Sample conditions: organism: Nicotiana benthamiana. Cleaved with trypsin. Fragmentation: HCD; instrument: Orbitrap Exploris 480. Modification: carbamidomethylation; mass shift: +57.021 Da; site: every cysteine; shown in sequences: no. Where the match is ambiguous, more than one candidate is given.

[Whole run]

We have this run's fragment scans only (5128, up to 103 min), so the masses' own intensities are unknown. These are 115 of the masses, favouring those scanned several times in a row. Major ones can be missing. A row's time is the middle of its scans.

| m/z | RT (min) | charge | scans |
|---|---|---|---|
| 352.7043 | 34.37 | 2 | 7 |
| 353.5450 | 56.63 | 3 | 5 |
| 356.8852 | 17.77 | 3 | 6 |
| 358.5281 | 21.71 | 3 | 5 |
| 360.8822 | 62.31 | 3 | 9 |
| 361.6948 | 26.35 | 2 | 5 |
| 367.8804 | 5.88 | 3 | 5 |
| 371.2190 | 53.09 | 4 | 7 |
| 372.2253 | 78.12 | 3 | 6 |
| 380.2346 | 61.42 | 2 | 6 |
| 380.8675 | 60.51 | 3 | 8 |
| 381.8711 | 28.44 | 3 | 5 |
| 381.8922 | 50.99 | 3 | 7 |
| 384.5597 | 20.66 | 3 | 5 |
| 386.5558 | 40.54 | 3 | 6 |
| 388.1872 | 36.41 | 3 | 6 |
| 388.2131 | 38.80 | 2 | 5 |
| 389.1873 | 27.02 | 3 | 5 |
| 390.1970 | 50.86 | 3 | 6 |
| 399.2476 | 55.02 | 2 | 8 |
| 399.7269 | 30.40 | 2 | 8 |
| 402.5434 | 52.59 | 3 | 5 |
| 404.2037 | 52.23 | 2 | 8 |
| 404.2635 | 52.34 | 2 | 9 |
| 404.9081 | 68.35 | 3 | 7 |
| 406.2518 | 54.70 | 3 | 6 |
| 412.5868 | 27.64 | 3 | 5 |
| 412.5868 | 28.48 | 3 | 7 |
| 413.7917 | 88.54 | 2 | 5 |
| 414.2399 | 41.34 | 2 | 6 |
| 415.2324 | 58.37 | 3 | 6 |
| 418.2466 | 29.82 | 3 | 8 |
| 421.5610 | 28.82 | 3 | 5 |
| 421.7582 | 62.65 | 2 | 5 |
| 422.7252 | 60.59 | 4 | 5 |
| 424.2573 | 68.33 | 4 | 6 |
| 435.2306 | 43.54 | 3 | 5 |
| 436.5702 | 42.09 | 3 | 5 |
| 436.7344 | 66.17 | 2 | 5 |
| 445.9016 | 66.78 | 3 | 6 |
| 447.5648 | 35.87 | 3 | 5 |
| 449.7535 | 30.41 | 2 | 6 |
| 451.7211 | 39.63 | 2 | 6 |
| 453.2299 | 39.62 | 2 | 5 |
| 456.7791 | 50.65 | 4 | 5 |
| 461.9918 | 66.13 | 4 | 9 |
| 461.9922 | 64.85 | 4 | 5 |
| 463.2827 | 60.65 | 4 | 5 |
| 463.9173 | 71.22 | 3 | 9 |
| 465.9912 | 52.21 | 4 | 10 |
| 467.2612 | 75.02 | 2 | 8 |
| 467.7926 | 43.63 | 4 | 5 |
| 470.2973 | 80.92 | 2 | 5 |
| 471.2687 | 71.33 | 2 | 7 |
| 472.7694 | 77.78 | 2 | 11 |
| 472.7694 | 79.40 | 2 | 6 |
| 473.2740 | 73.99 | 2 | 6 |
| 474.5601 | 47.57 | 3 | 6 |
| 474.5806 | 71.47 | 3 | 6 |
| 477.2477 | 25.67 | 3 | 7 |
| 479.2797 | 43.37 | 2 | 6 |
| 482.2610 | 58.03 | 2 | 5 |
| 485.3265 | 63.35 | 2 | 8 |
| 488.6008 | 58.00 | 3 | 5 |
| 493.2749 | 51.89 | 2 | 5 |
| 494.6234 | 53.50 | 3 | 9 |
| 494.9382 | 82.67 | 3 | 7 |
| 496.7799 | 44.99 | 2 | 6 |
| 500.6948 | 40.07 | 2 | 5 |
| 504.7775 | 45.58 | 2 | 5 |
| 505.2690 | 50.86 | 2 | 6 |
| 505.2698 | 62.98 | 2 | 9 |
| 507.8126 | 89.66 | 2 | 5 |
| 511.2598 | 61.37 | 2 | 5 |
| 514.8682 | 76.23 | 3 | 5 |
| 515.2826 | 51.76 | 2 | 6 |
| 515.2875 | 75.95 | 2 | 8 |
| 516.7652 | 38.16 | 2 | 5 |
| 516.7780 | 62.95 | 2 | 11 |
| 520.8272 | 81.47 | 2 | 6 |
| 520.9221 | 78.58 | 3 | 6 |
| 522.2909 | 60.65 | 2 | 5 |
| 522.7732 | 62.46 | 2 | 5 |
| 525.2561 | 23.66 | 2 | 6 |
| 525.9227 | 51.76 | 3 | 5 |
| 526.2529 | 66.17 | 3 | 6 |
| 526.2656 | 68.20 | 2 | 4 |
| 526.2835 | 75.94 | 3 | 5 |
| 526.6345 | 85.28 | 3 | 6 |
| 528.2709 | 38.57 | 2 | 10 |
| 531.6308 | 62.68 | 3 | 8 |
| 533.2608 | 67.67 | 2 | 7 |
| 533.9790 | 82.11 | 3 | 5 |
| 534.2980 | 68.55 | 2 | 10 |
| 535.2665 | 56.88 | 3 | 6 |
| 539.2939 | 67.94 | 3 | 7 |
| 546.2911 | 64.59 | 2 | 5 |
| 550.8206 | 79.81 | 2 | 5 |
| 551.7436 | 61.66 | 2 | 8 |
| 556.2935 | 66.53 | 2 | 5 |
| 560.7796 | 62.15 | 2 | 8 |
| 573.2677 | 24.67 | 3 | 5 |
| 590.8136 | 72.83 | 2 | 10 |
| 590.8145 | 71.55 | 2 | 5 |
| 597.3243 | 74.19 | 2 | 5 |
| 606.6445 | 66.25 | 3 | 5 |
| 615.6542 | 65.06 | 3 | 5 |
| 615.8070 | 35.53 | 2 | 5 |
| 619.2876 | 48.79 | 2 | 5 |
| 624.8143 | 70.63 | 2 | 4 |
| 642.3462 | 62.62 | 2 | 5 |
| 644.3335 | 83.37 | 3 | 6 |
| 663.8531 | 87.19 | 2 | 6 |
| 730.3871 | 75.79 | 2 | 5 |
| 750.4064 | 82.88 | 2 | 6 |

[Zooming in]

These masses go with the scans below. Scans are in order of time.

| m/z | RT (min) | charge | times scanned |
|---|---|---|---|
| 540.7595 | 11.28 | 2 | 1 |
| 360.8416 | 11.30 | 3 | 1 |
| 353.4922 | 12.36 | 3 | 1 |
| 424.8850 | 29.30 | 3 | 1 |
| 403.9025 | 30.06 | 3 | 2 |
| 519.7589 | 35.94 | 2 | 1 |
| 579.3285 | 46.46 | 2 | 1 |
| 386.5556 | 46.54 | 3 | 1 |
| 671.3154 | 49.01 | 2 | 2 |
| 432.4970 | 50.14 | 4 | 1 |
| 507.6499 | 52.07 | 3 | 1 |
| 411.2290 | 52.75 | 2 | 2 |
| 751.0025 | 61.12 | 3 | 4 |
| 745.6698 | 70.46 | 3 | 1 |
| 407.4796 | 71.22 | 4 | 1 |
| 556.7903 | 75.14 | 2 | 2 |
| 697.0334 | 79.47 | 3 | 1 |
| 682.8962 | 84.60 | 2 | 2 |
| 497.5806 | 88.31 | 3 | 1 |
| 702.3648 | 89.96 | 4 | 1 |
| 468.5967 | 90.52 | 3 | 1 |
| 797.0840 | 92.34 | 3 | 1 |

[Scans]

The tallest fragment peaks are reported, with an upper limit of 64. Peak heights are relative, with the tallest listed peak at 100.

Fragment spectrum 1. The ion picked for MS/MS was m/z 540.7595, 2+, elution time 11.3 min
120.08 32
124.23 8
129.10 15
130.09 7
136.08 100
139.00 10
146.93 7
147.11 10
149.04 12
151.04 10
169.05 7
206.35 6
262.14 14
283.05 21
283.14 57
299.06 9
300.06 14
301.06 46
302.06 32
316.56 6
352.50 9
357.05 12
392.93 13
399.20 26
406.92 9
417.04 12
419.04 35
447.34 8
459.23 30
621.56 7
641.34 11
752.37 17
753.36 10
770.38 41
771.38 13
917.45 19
Ions assigned: immonium F = 120.08, y1-H2O = 129.10, y1-NH3 = 130.09, immonium Y = 136.08, y1 = 147.11, y2 = 262.14, a2 = 283.14, y3 = 399.20, y7++ = 459.23, y5 = 641.34, y6-H2O = 752.37, y6 = 770.38, y7 = 917.45
Proposed peptide: YFENKHDK
Confidence: very strong, 99%
Also possible: -

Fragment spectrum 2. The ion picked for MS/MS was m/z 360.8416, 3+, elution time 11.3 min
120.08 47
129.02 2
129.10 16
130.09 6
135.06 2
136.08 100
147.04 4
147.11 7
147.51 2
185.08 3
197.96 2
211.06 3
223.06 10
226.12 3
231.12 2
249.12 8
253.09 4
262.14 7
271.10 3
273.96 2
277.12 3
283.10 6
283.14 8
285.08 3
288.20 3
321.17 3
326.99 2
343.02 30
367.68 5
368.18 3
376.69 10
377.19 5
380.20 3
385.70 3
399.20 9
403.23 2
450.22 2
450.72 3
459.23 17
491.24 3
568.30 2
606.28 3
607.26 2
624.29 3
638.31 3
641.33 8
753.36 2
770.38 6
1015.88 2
The same neutral mass as scan 1, at another charge and at about the same time. Shared peaks include that scan's y1, y2, y3, y5, y6 and y7++.
Ions assigned: immonium F = 120.08, y1-H2O = 129.10, y1-NH3 = 130.09, immonium Y = 136.08, y1 = 147.11, internal-FE-CO = 249.12, internal-HD = 253.09, y2 = 262.14, internal-FE = 277.12, a2 = 283.14, y5++ = 321.17, y6-H2O++ = 376.69, y6-NH3++ = 377.19, y6++ = 385.70, y3 = 399.20, y7-NH3++ = 450.72, y7++ = 459.23, y5 = 641.33, y6 = 770.38
Proposed peptide: YFENKHDK
Confidence: very strong, 99%
Also possible: -

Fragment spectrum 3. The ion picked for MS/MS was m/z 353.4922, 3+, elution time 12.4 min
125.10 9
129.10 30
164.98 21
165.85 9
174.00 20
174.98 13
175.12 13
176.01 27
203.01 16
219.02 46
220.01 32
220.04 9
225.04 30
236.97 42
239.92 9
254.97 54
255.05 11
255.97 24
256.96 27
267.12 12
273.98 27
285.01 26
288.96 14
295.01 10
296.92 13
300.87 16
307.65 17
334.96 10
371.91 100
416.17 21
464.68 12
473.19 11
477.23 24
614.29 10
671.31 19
Ions assigned: y1 = 175.12, y5++ = 307.65, y7++ = 416.17, y8-NH3++ = 464.68, y8++ = 473.19, y4 = 477.23, y5 = 614.29, y6 = 671.31
Proposed peptide: INCGHACAR
Confidence: very strong, 99%
Also possible: -

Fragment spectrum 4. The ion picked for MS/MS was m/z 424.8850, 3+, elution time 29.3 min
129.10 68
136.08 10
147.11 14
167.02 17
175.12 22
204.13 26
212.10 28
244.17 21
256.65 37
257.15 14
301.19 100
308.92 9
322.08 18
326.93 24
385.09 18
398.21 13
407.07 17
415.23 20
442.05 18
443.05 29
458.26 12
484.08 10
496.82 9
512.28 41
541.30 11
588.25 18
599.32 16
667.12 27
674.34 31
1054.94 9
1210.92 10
Ions assigned: y1-H2O = 129.10, y1 = 147.11, y2 = 204.13, internal-PN = 212.10, y5++ = 256.65, y3 = 301.19, y4-NH3 = 398.21, y4 = 415.23, b4 = 458.26, y5 = 512.28, b5-H2O = 541.30, y6 = 599.32, b6 = 674.34
Proposed peptide: KTIDTDSPNPGK
Confidence: very strong, 99%
Also possible: -

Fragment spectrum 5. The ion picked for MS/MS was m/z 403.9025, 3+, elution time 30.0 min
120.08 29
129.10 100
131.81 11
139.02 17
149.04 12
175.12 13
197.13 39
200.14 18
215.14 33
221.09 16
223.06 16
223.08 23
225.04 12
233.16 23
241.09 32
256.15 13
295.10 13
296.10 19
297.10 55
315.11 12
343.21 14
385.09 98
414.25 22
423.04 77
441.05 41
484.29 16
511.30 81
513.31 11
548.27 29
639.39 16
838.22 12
Ions assigned: y1 = 175.12, a2 = 215.14, y5++ = 256.15, y3 = 343.21, y4 = 414.25, y9++ = 484.29, y5 = 511.30, y6 = 639.39
Proposed peptide: EIEAKKPAAPR
Confidence: very strong, 99%
Also possible: -

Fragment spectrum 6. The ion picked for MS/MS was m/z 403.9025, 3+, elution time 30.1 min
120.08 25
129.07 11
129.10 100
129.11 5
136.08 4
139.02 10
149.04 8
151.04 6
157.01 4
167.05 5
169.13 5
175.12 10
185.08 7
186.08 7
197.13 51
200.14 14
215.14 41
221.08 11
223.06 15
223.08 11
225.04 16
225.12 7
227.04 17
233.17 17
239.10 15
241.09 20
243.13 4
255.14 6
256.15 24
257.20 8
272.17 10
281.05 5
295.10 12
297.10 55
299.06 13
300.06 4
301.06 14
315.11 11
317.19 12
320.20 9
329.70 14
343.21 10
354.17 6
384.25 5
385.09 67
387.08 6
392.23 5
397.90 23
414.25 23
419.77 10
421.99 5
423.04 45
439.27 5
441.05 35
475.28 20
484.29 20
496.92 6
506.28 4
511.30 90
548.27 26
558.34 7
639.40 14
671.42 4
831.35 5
Same precursor as scan 5 and at about the same time. Recurring here: that scan's y1, y3, y4, y5, y5++, y6 and y9++.
Ions assigned: immonium R = 129.11, y1 = 175.12, a2 = 215.14, b2-H2O = 225.12, b2 = 243.13, y2-NH3 = 255.14, y5++ = 256.15, y2 = 272.17, y6++ = 320.20, y3 = 343.21, b3-H2O = 354.17, y7++ = 384.25, prec-H2O+++ = 397.90, y4 = 414.25, y8++ = 419.77, y9-H2O++ = 475.28, y9++ = 484.29, y5 = 511.30, y6 = 639.40
Proposed peptide: EIEAKKPAAPR
Confidence: very strong, 99%
Also possible: -

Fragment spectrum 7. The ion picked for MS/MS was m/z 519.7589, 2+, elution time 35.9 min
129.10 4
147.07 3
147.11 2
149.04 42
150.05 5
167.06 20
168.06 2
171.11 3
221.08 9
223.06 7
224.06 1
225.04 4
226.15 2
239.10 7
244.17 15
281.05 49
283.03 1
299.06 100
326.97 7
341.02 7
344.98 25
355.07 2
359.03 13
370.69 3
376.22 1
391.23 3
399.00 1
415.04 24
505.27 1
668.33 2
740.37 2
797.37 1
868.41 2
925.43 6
Ions assigned: y1-H2O = 129.10, y1 = 147.11, b2 = 171.11, y3 = 376.22, y4 = 505.27, y5 = 668.33, y6 = 797.37, y7 = 868.41, y8 = 925.43
Proposed peptide: IGAEYETQK
Confidence: strong, 90%
Also possible: -

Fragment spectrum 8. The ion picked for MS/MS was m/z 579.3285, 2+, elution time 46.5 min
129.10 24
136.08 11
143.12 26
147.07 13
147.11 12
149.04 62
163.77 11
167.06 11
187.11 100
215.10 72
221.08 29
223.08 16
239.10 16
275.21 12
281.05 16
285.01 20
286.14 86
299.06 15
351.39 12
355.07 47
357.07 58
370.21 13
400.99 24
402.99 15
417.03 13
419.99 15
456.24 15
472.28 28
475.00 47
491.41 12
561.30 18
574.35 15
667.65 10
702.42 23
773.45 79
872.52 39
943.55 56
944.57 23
Ions assigned: y1-H2O = 129.10, y1 = 147.11, a2 = 187.11, b2 = 215.10, y2 = 275.21, b3 = 286.14, internal-AVAQ = 370.21, b5 = 456.24, y9++ = 472.28, y5 = 574.35, y6 = 702.42, y7 = 773.45, y8 = 872.52, y9 = 943.55
Proposed peptide: DVAVAQAVEKK
Confidence: very strong, 99%
Also possible: -

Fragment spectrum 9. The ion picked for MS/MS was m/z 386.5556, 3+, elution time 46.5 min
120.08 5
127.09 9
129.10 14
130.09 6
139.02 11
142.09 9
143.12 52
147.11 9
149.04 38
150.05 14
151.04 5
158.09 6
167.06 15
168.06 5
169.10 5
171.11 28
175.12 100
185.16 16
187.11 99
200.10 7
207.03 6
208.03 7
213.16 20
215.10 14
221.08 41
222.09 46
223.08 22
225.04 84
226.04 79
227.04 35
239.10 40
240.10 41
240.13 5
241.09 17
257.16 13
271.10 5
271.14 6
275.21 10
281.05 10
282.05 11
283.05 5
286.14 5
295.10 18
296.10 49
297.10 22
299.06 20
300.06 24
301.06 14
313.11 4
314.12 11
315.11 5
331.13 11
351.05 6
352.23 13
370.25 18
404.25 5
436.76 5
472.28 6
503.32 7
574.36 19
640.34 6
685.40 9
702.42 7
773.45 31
Same neutral mass as scan 8, in a different charge state and at about the same time. Shared peaks include scan 8's b2, b3, y1, y2, y5, y6, y7 and y9++.
Ions assigned: y1-H2O = 129.10, y1-NH3 = 130.09, y1 = 147.11, a2 = 187.11, b2 = 215.10, y2 = 275.21, b3 = 286.14, y3 = 404.25, y8++ = 436.76, y9++ = 472.28, y4 = 503.32, y5 = 574.36, y6-NH3 = 685.40, y6 = 702.42, y7 = 773.45
Proposed peptide: DVAVAQAVEKK
Confidence: very strong, 99%
Also possible: -

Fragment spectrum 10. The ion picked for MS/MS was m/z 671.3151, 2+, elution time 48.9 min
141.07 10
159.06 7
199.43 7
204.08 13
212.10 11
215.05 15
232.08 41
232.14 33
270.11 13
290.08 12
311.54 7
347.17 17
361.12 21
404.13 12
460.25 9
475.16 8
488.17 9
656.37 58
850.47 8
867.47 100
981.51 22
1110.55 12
Ions assigned: a2 = 204.08, internal-NP = 212.10, b2 = 232.08, y2 = 232.14, internal-CE = 290.08, y3 = 347.17, b3 = 361.12, internal-CEN = 404.13, y4 = 460.25, b4 = 475.16, y6 = 656.37, y8 = 867.47, y9 = 981.51, y10 = 1110.55
Proposed peptide: ACENPNPVIDGR
Confidence: very strong, 99%
Also possible: -

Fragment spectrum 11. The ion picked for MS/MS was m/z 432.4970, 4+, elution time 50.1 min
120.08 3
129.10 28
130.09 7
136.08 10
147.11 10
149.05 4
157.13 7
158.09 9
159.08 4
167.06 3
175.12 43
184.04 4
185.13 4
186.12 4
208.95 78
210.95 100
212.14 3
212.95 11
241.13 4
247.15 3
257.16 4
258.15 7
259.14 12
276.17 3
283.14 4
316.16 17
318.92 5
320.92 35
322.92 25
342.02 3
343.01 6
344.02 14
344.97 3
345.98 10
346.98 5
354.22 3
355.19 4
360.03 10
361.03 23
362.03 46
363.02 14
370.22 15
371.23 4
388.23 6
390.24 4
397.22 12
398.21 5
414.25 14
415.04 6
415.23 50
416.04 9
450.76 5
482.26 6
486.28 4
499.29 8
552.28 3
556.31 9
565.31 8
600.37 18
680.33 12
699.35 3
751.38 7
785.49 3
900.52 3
Ions assigned: y1-H2O = 129.10, y1-NH3 = 130.09, y1 = 147.11, b3 = 371.23, y9++ = 450.76, b4-NH3 = 482.26, y10++ = 486.28, b4 = 499.29, y12-H2O++ = 556.31, y12++ = 565.31, y6 = 600.37, y8 = 785.49, y9 = 900.52
Proposed peptide: KIEQVGTADGKPSGLVK
Confidence: strong, 90%
Also possible: -

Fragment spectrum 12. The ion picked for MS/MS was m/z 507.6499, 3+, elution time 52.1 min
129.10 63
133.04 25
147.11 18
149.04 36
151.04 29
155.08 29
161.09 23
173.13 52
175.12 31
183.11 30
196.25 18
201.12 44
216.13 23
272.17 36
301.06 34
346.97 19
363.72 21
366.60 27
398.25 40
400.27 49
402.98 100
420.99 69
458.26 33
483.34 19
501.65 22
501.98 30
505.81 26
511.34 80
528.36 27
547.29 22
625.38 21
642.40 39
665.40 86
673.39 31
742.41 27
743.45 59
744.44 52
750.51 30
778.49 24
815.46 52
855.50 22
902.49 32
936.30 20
Ions assigned: y1 = 175.12, y2 = 272.17, y6-NH3++ = 363.72, b4 = 398.25, y3 = 400.27, prec-H2O+++ = 501.65, prec-H2O+++ M+1 = 501.98, y9++ = 505.81, b5 = 511.34, y4 = 528.36, y5 = 642.40, b7 = 665.40, y6 = 743.45, b8 = 778.49
Proposed peptide: RLGALPGLTNKKPR
Confidence: very strong, 99%
Also possible: -

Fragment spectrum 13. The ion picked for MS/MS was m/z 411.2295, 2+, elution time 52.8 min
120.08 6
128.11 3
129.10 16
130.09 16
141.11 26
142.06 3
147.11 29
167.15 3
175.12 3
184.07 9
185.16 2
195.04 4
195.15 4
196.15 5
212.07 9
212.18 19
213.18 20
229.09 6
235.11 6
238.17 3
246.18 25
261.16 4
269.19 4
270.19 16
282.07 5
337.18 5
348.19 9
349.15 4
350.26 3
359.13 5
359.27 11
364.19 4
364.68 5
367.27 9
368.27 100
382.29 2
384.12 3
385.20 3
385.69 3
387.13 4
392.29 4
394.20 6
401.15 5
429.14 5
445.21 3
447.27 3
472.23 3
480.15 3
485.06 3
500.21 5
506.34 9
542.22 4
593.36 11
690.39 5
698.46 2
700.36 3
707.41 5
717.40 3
Ions assigned: immonium F = 120.08, y1-H2O = 129.10, y1-NH3 = 130.09, y1 = 147.11, b2-NH3 = 212.07, b2 = 229.09, y2 = 246.18, internal-SFL = 348.19, internal-NSF = 349.15, y3 = 359.27, y4 = 506.34, y5 = 593.36, y6-NH3 = 690.39, y6 = 707.41
Proposed peptide: NNSFLVK
Confidence: very strong, 99%
Also possible: -

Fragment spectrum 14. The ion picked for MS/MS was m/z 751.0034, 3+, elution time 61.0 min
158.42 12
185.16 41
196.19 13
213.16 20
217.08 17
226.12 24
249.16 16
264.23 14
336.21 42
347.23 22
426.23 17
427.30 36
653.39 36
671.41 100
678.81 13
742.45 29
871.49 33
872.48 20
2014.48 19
Ions assigned: a2 = 185.16, b2 = 213.16, internal-DT = 217.08, internal-PQ = 226.12, y6++ = 336.21, y3 = 347.23, y6-H2O = 653.39, y6 = 671.41, y7 = 742.45, y8 = 871.49
Proposed peptide: IVNDDTM(+15.99)DEDSEEAPQVTVK
Confidence: strong, 90%
Also possible: -

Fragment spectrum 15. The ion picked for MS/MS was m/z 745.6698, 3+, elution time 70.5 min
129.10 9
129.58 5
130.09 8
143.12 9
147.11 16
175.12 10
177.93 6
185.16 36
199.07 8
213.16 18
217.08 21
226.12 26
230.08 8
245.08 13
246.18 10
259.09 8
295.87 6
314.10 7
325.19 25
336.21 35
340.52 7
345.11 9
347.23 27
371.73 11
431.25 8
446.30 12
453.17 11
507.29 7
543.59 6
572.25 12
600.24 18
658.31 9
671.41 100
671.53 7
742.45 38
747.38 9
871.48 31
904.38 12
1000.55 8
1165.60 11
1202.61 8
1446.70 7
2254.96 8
Compared with scan 14, the neutral mass is about 16.00 Da lighter. Shared peaks include that scan's b2, y3, y6, y6++, y7 and y8.
Ions assigned: y1-H2O = 129.10, y1-NH3 = 130.09, y1 = 147.11, a2 = 185.16, internal-DT-H2O = 199.07, b2 = 213.16, internal-DT = 217.08, internal-PQ = 226.12, internal-ND = 230.08, internal-DE = 245.08, y2 = 246.18, internal-EE = 259.09, internal-PQV = 325.19, y6++ = 336.21, internal-NDD = 345.11, y3 = 347.23, y7++ = 371.73, y4 = 446.30, b6 = 658.31, y6 = 671.41, y7 = 742.45, y8 = 871.48, b8 = 904.38, y11 = 1202.61
Proposed peptide: IVNDDTMDEDSEEAPQVTVK
Confidence: very strong, 99%
Also possible: -

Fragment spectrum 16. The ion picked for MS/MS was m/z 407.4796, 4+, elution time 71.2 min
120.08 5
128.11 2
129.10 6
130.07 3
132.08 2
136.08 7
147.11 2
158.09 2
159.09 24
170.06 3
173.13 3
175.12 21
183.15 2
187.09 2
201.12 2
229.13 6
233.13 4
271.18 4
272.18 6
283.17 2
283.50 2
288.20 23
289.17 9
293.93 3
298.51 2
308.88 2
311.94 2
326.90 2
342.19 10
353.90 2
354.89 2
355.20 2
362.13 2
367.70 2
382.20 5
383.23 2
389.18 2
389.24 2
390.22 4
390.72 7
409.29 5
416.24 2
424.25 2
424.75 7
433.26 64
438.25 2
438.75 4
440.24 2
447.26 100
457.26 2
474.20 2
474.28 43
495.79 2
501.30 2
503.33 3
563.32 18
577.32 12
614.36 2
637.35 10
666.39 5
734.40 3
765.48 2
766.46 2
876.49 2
Ions assigned: immonium Y = 136.08, y1-NH3 = 158.09, immonium W = 159.09, y1 = 175.12, y3-NH3++ = 229.13, y2-NH3 = 271.18, y2 = 288.20, b7+++ = 298.51, b5++ = 342.19, y5++ = 367.70, b6-NH3++ = 382.20, b6++ = 390.72, b7-H2O++ = 438.25, b7-NH3++ = 438.75, b7++ = 447.26, y3-NH3 = 457.26, y3 = 474.28, b8++ = 495.79, b9++ = 577.32, y4 = 637.35, y5 = 734.40
Proposed peptide: QRQNRPIPYWIR
Confidence: very strong, 99%
Also possible: -

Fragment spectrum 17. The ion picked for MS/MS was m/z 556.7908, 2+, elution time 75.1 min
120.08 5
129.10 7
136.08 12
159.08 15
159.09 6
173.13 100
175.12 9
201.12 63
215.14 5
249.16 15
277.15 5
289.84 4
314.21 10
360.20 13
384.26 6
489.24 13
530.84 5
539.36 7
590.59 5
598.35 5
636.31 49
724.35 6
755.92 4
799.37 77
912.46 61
Ions assigned: immonium F = 120.08, immonium Y = 136.08, a2 = 173.13, y1 = 175.12, b2 = 201.12, internal-IY-CO = 249.16, internal-IY = 277.15, b3 = 314.21, y3 = 360.20, y4 = 489.24, y5 = 636.31, y6 = 799.37, y7 = 912.46
Proposed peptide: SIIYFEGQR
Confidence: strong, 95%
Also possible: -

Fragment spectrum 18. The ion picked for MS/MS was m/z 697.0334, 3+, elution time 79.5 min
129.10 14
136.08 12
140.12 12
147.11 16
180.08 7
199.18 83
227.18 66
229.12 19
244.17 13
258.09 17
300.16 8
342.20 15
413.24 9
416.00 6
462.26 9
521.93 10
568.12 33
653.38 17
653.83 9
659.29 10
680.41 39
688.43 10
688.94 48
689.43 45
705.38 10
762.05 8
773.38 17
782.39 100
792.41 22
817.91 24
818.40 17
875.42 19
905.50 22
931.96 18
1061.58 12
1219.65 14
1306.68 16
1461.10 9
Ions assigned: y1-H2O = 129.10, y1 = 147.11, a2 = 199.18, b2 = 227.18, internal-LD = 229.12, internal-PC = 258.09, internal-LDA = 300.16, internal-LLD = 342.20, y4 = 462.26, y6 = 705.38, y15-H2O++ = 773.38, y15++ = 782.39, y7 = 792.41, y16++ = 817.91, y17++ = 875.42, y8 = 905.50, y18++ = 931.96, y10 = 1061.58, y12 = 1219.65, y13 = 1306.68
Proposed peptide: ILLDAPCSGTGVISKDESVK
Confidence: very strong, 99%
Also possible: -

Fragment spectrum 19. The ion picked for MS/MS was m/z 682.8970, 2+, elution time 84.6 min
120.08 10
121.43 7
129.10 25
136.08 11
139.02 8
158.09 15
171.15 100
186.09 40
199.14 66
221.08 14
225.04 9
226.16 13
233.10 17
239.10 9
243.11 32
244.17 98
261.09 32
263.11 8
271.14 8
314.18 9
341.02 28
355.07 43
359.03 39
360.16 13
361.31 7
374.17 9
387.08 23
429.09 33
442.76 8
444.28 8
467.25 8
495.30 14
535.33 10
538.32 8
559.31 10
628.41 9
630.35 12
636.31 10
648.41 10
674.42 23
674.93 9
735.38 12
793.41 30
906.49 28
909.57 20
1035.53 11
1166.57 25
Ions assigned: y1-H2O = 129.10, a2 = 158.09, b2 = 186.09, y2-H2O = 226.16, b3 = 243.11, y2 = 244.17, y6 = 628.41
Proposed peptide: NAGVNPAIAVTIPK
Confidence: strong, 90%
Also possible: -

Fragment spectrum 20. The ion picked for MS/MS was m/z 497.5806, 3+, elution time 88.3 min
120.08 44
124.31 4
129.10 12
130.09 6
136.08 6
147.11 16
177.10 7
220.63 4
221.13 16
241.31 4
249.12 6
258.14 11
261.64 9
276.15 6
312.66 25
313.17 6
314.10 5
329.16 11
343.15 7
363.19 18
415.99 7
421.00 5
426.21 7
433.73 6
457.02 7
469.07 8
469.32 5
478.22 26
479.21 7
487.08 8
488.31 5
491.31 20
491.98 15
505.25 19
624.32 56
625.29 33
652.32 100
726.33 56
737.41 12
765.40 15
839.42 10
Ions assigned: immonium F = 120.08, y1-H2O = 129.10, y1-NH3 = 130.09, y1 = 147.11, internal-TF-CO = 221.13, internal-TF = 249.12, y2-H2O = 258.14, y2 = 276.15, y3 = 363.19, b8++ = 433.73, y4 = 478.22, b5 = 505.25, a6 = 624.32, y5 = 625.29, b6 = 652.32, y6 = 726.33, a7 = 737.41, b7 = 765.40, y7 = 839.42
Proposed peptide: SRGFGFITFDSEK
Confidence: very strong, 99%
Also possible: -

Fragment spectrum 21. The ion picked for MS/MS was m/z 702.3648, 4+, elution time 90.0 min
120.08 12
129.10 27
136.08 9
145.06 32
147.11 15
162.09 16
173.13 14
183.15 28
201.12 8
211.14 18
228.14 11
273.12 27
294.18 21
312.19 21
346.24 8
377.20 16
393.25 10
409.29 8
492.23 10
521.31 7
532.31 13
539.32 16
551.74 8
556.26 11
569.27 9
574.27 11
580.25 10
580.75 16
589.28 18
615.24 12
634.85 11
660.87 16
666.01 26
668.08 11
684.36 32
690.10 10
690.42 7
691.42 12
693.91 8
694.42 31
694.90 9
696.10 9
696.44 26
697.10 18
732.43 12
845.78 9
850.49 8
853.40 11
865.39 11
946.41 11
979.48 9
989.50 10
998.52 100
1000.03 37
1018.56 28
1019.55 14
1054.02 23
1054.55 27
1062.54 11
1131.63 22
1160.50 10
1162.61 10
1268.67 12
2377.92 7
Ions assigned: y1-H2O = 129.10, b2 = 145.06, y1 = 147.11, b3 = 273.12, internal-PLT-H2O = 294.18, internal-PLT = 312.19, y3 = 346.24, y5 = 532.31, internal-PLTVQ = 539.32, internal-PGDDMV = 615.24, y12++ = 634.85, y19+++ = 666.01, y7 = 732.43, y19-H2O++ = 989.50, y19++ = 998.52, y10 = 1018.56, y20-NH3++ = 1054.02, y20++ = 1062.54, y11 = 1131.63, y22++ = 1162.61, y12 = 1268.67
Proposed peptide: SGQPLTVQPGDDMVLHLSQASLGEAKK
Confidence: strong, 90%
Also possible: -

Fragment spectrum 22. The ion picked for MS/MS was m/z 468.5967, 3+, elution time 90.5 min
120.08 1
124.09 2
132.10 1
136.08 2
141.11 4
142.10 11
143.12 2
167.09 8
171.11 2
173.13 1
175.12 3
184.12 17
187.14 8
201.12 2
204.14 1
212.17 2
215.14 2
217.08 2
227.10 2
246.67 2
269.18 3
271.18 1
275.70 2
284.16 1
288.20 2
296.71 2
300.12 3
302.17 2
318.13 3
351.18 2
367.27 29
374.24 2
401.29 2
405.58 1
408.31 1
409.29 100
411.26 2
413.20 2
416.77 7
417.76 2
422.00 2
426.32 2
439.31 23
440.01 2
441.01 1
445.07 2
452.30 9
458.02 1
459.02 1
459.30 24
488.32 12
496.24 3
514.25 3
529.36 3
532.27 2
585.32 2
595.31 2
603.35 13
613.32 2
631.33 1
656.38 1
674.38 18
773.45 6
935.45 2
Ions assigned: y1 = 175.12, a2 = 187.14, b2 = 215.14, y2-NH3 = 271.18, b3-H2O = 284.16, y2 = 288.20, internal-SET-H2O = 300.12, b3 = 302.17, internal-SET = 318.13, y3 = 401.29, b4-H2O = 413.20, y4 = 488.32, b5-H2O = 514.25, b5 = 532.27, y5 = 603.35, b6-H2O = 613.32, b6 = 631.33, y6-H2O = 656.38, y6 = 674.38, y7 = 773.45
Proposed peptide: TLSETVVADSLLR
Confidence: very strong, 99%
Also possible: -

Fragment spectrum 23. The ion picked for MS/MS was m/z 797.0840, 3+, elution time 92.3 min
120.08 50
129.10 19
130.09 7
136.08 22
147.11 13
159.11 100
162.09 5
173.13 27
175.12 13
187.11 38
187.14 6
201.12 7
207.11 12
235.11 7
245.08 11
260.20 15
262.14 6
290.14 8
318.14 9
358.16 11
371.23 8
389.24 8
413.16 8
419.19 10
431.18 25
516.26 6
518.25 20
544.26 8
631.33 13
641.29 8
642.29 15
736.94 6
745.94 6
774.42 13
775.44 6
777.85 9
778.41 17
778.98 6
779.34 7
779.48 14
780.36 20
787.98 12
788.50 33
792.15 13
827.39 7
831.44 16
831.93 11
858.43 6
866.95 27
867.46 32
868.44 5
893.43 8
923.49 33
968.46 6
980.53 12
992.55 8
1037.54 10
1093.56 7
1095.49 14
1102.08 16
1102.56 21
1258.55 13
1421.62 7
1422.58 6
Ions assigned: immonium F = 120.08, y1-H2O = 129.10, y1-NH3 = 130.09, y1 = 147.11, a2 = 159.11, b2 = 187.11, internal-ED = 245.08, y2 = 260.20, internal-EDI = 358.16, y3-H2O = 371.23, y3 = 389.24, b4-H2O = 413.16, b4 = 431.18, a5 = 516.26, b5 = 544.26, y7 = 774.42, y15++ = 831.44, y16-NH3++ = 858.43, y16++ = 866.95, y16++ M+1 = 867.46, y17++ = 923.49, y9 = 992.55, y19++ = 1037.54, y20-NH3++ = 1093.56, y20++ = 1102.08
Proposed peptide: SVEDILANGNRLDFAGTQVEIK
Confidence: very strong, 99%
Also possible: -

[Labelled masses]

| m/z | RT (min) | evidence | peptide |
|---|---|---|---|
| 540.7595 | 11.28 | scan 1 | YFENKHDK |
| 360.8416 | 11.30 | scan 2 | YFENKHDK |
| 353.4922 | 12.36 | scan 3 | INCGHACAR |
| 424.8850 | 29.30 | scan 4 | KTIDTDSPNPGK |
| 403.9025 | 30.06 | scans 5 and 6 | EIEAKKPAAPR |
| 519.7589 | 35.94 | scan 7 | IGAEYETQK |
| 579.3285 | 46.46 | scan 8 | DVAVAQAVEKK |
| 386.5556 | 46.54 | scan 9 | DVAVAQAVEKK |
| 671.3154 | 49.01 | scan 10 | ACENPNPVIDGR |
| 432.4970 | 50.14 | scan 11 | KIEQVGTADGKPSGLVK |
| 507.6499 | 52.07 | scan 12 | RLGALPGLTNKKPR |
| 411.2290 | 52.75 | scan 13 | NNSFLVK |
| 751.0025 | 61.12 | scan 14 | IVNDDTM(+15.99)DEDSEEAPQVTVK |
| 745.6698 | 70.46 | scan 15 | IVNDDTMDEDSEEAPQVTVK |
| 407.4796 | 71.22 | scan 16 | QRQNRPIPYWIR |
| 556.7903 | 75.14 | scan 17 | SIIYFEGQR |
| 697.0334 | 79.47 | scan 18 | ILLDAPCSGTGVISKDESVK |
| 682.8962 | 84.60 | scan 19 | NAGVNPAIAVTIPK |
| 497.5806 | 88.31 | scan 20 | SRGFGFITFDSEK |
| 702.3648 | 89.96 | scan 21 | SGQPLTVQPGDDMVLHLSQASLGEAKK |
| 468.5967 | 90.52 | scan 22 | TLSETVVADSLLR |
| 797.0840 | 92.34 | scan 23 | SVEDILANGNRLDFAGTQVEIK |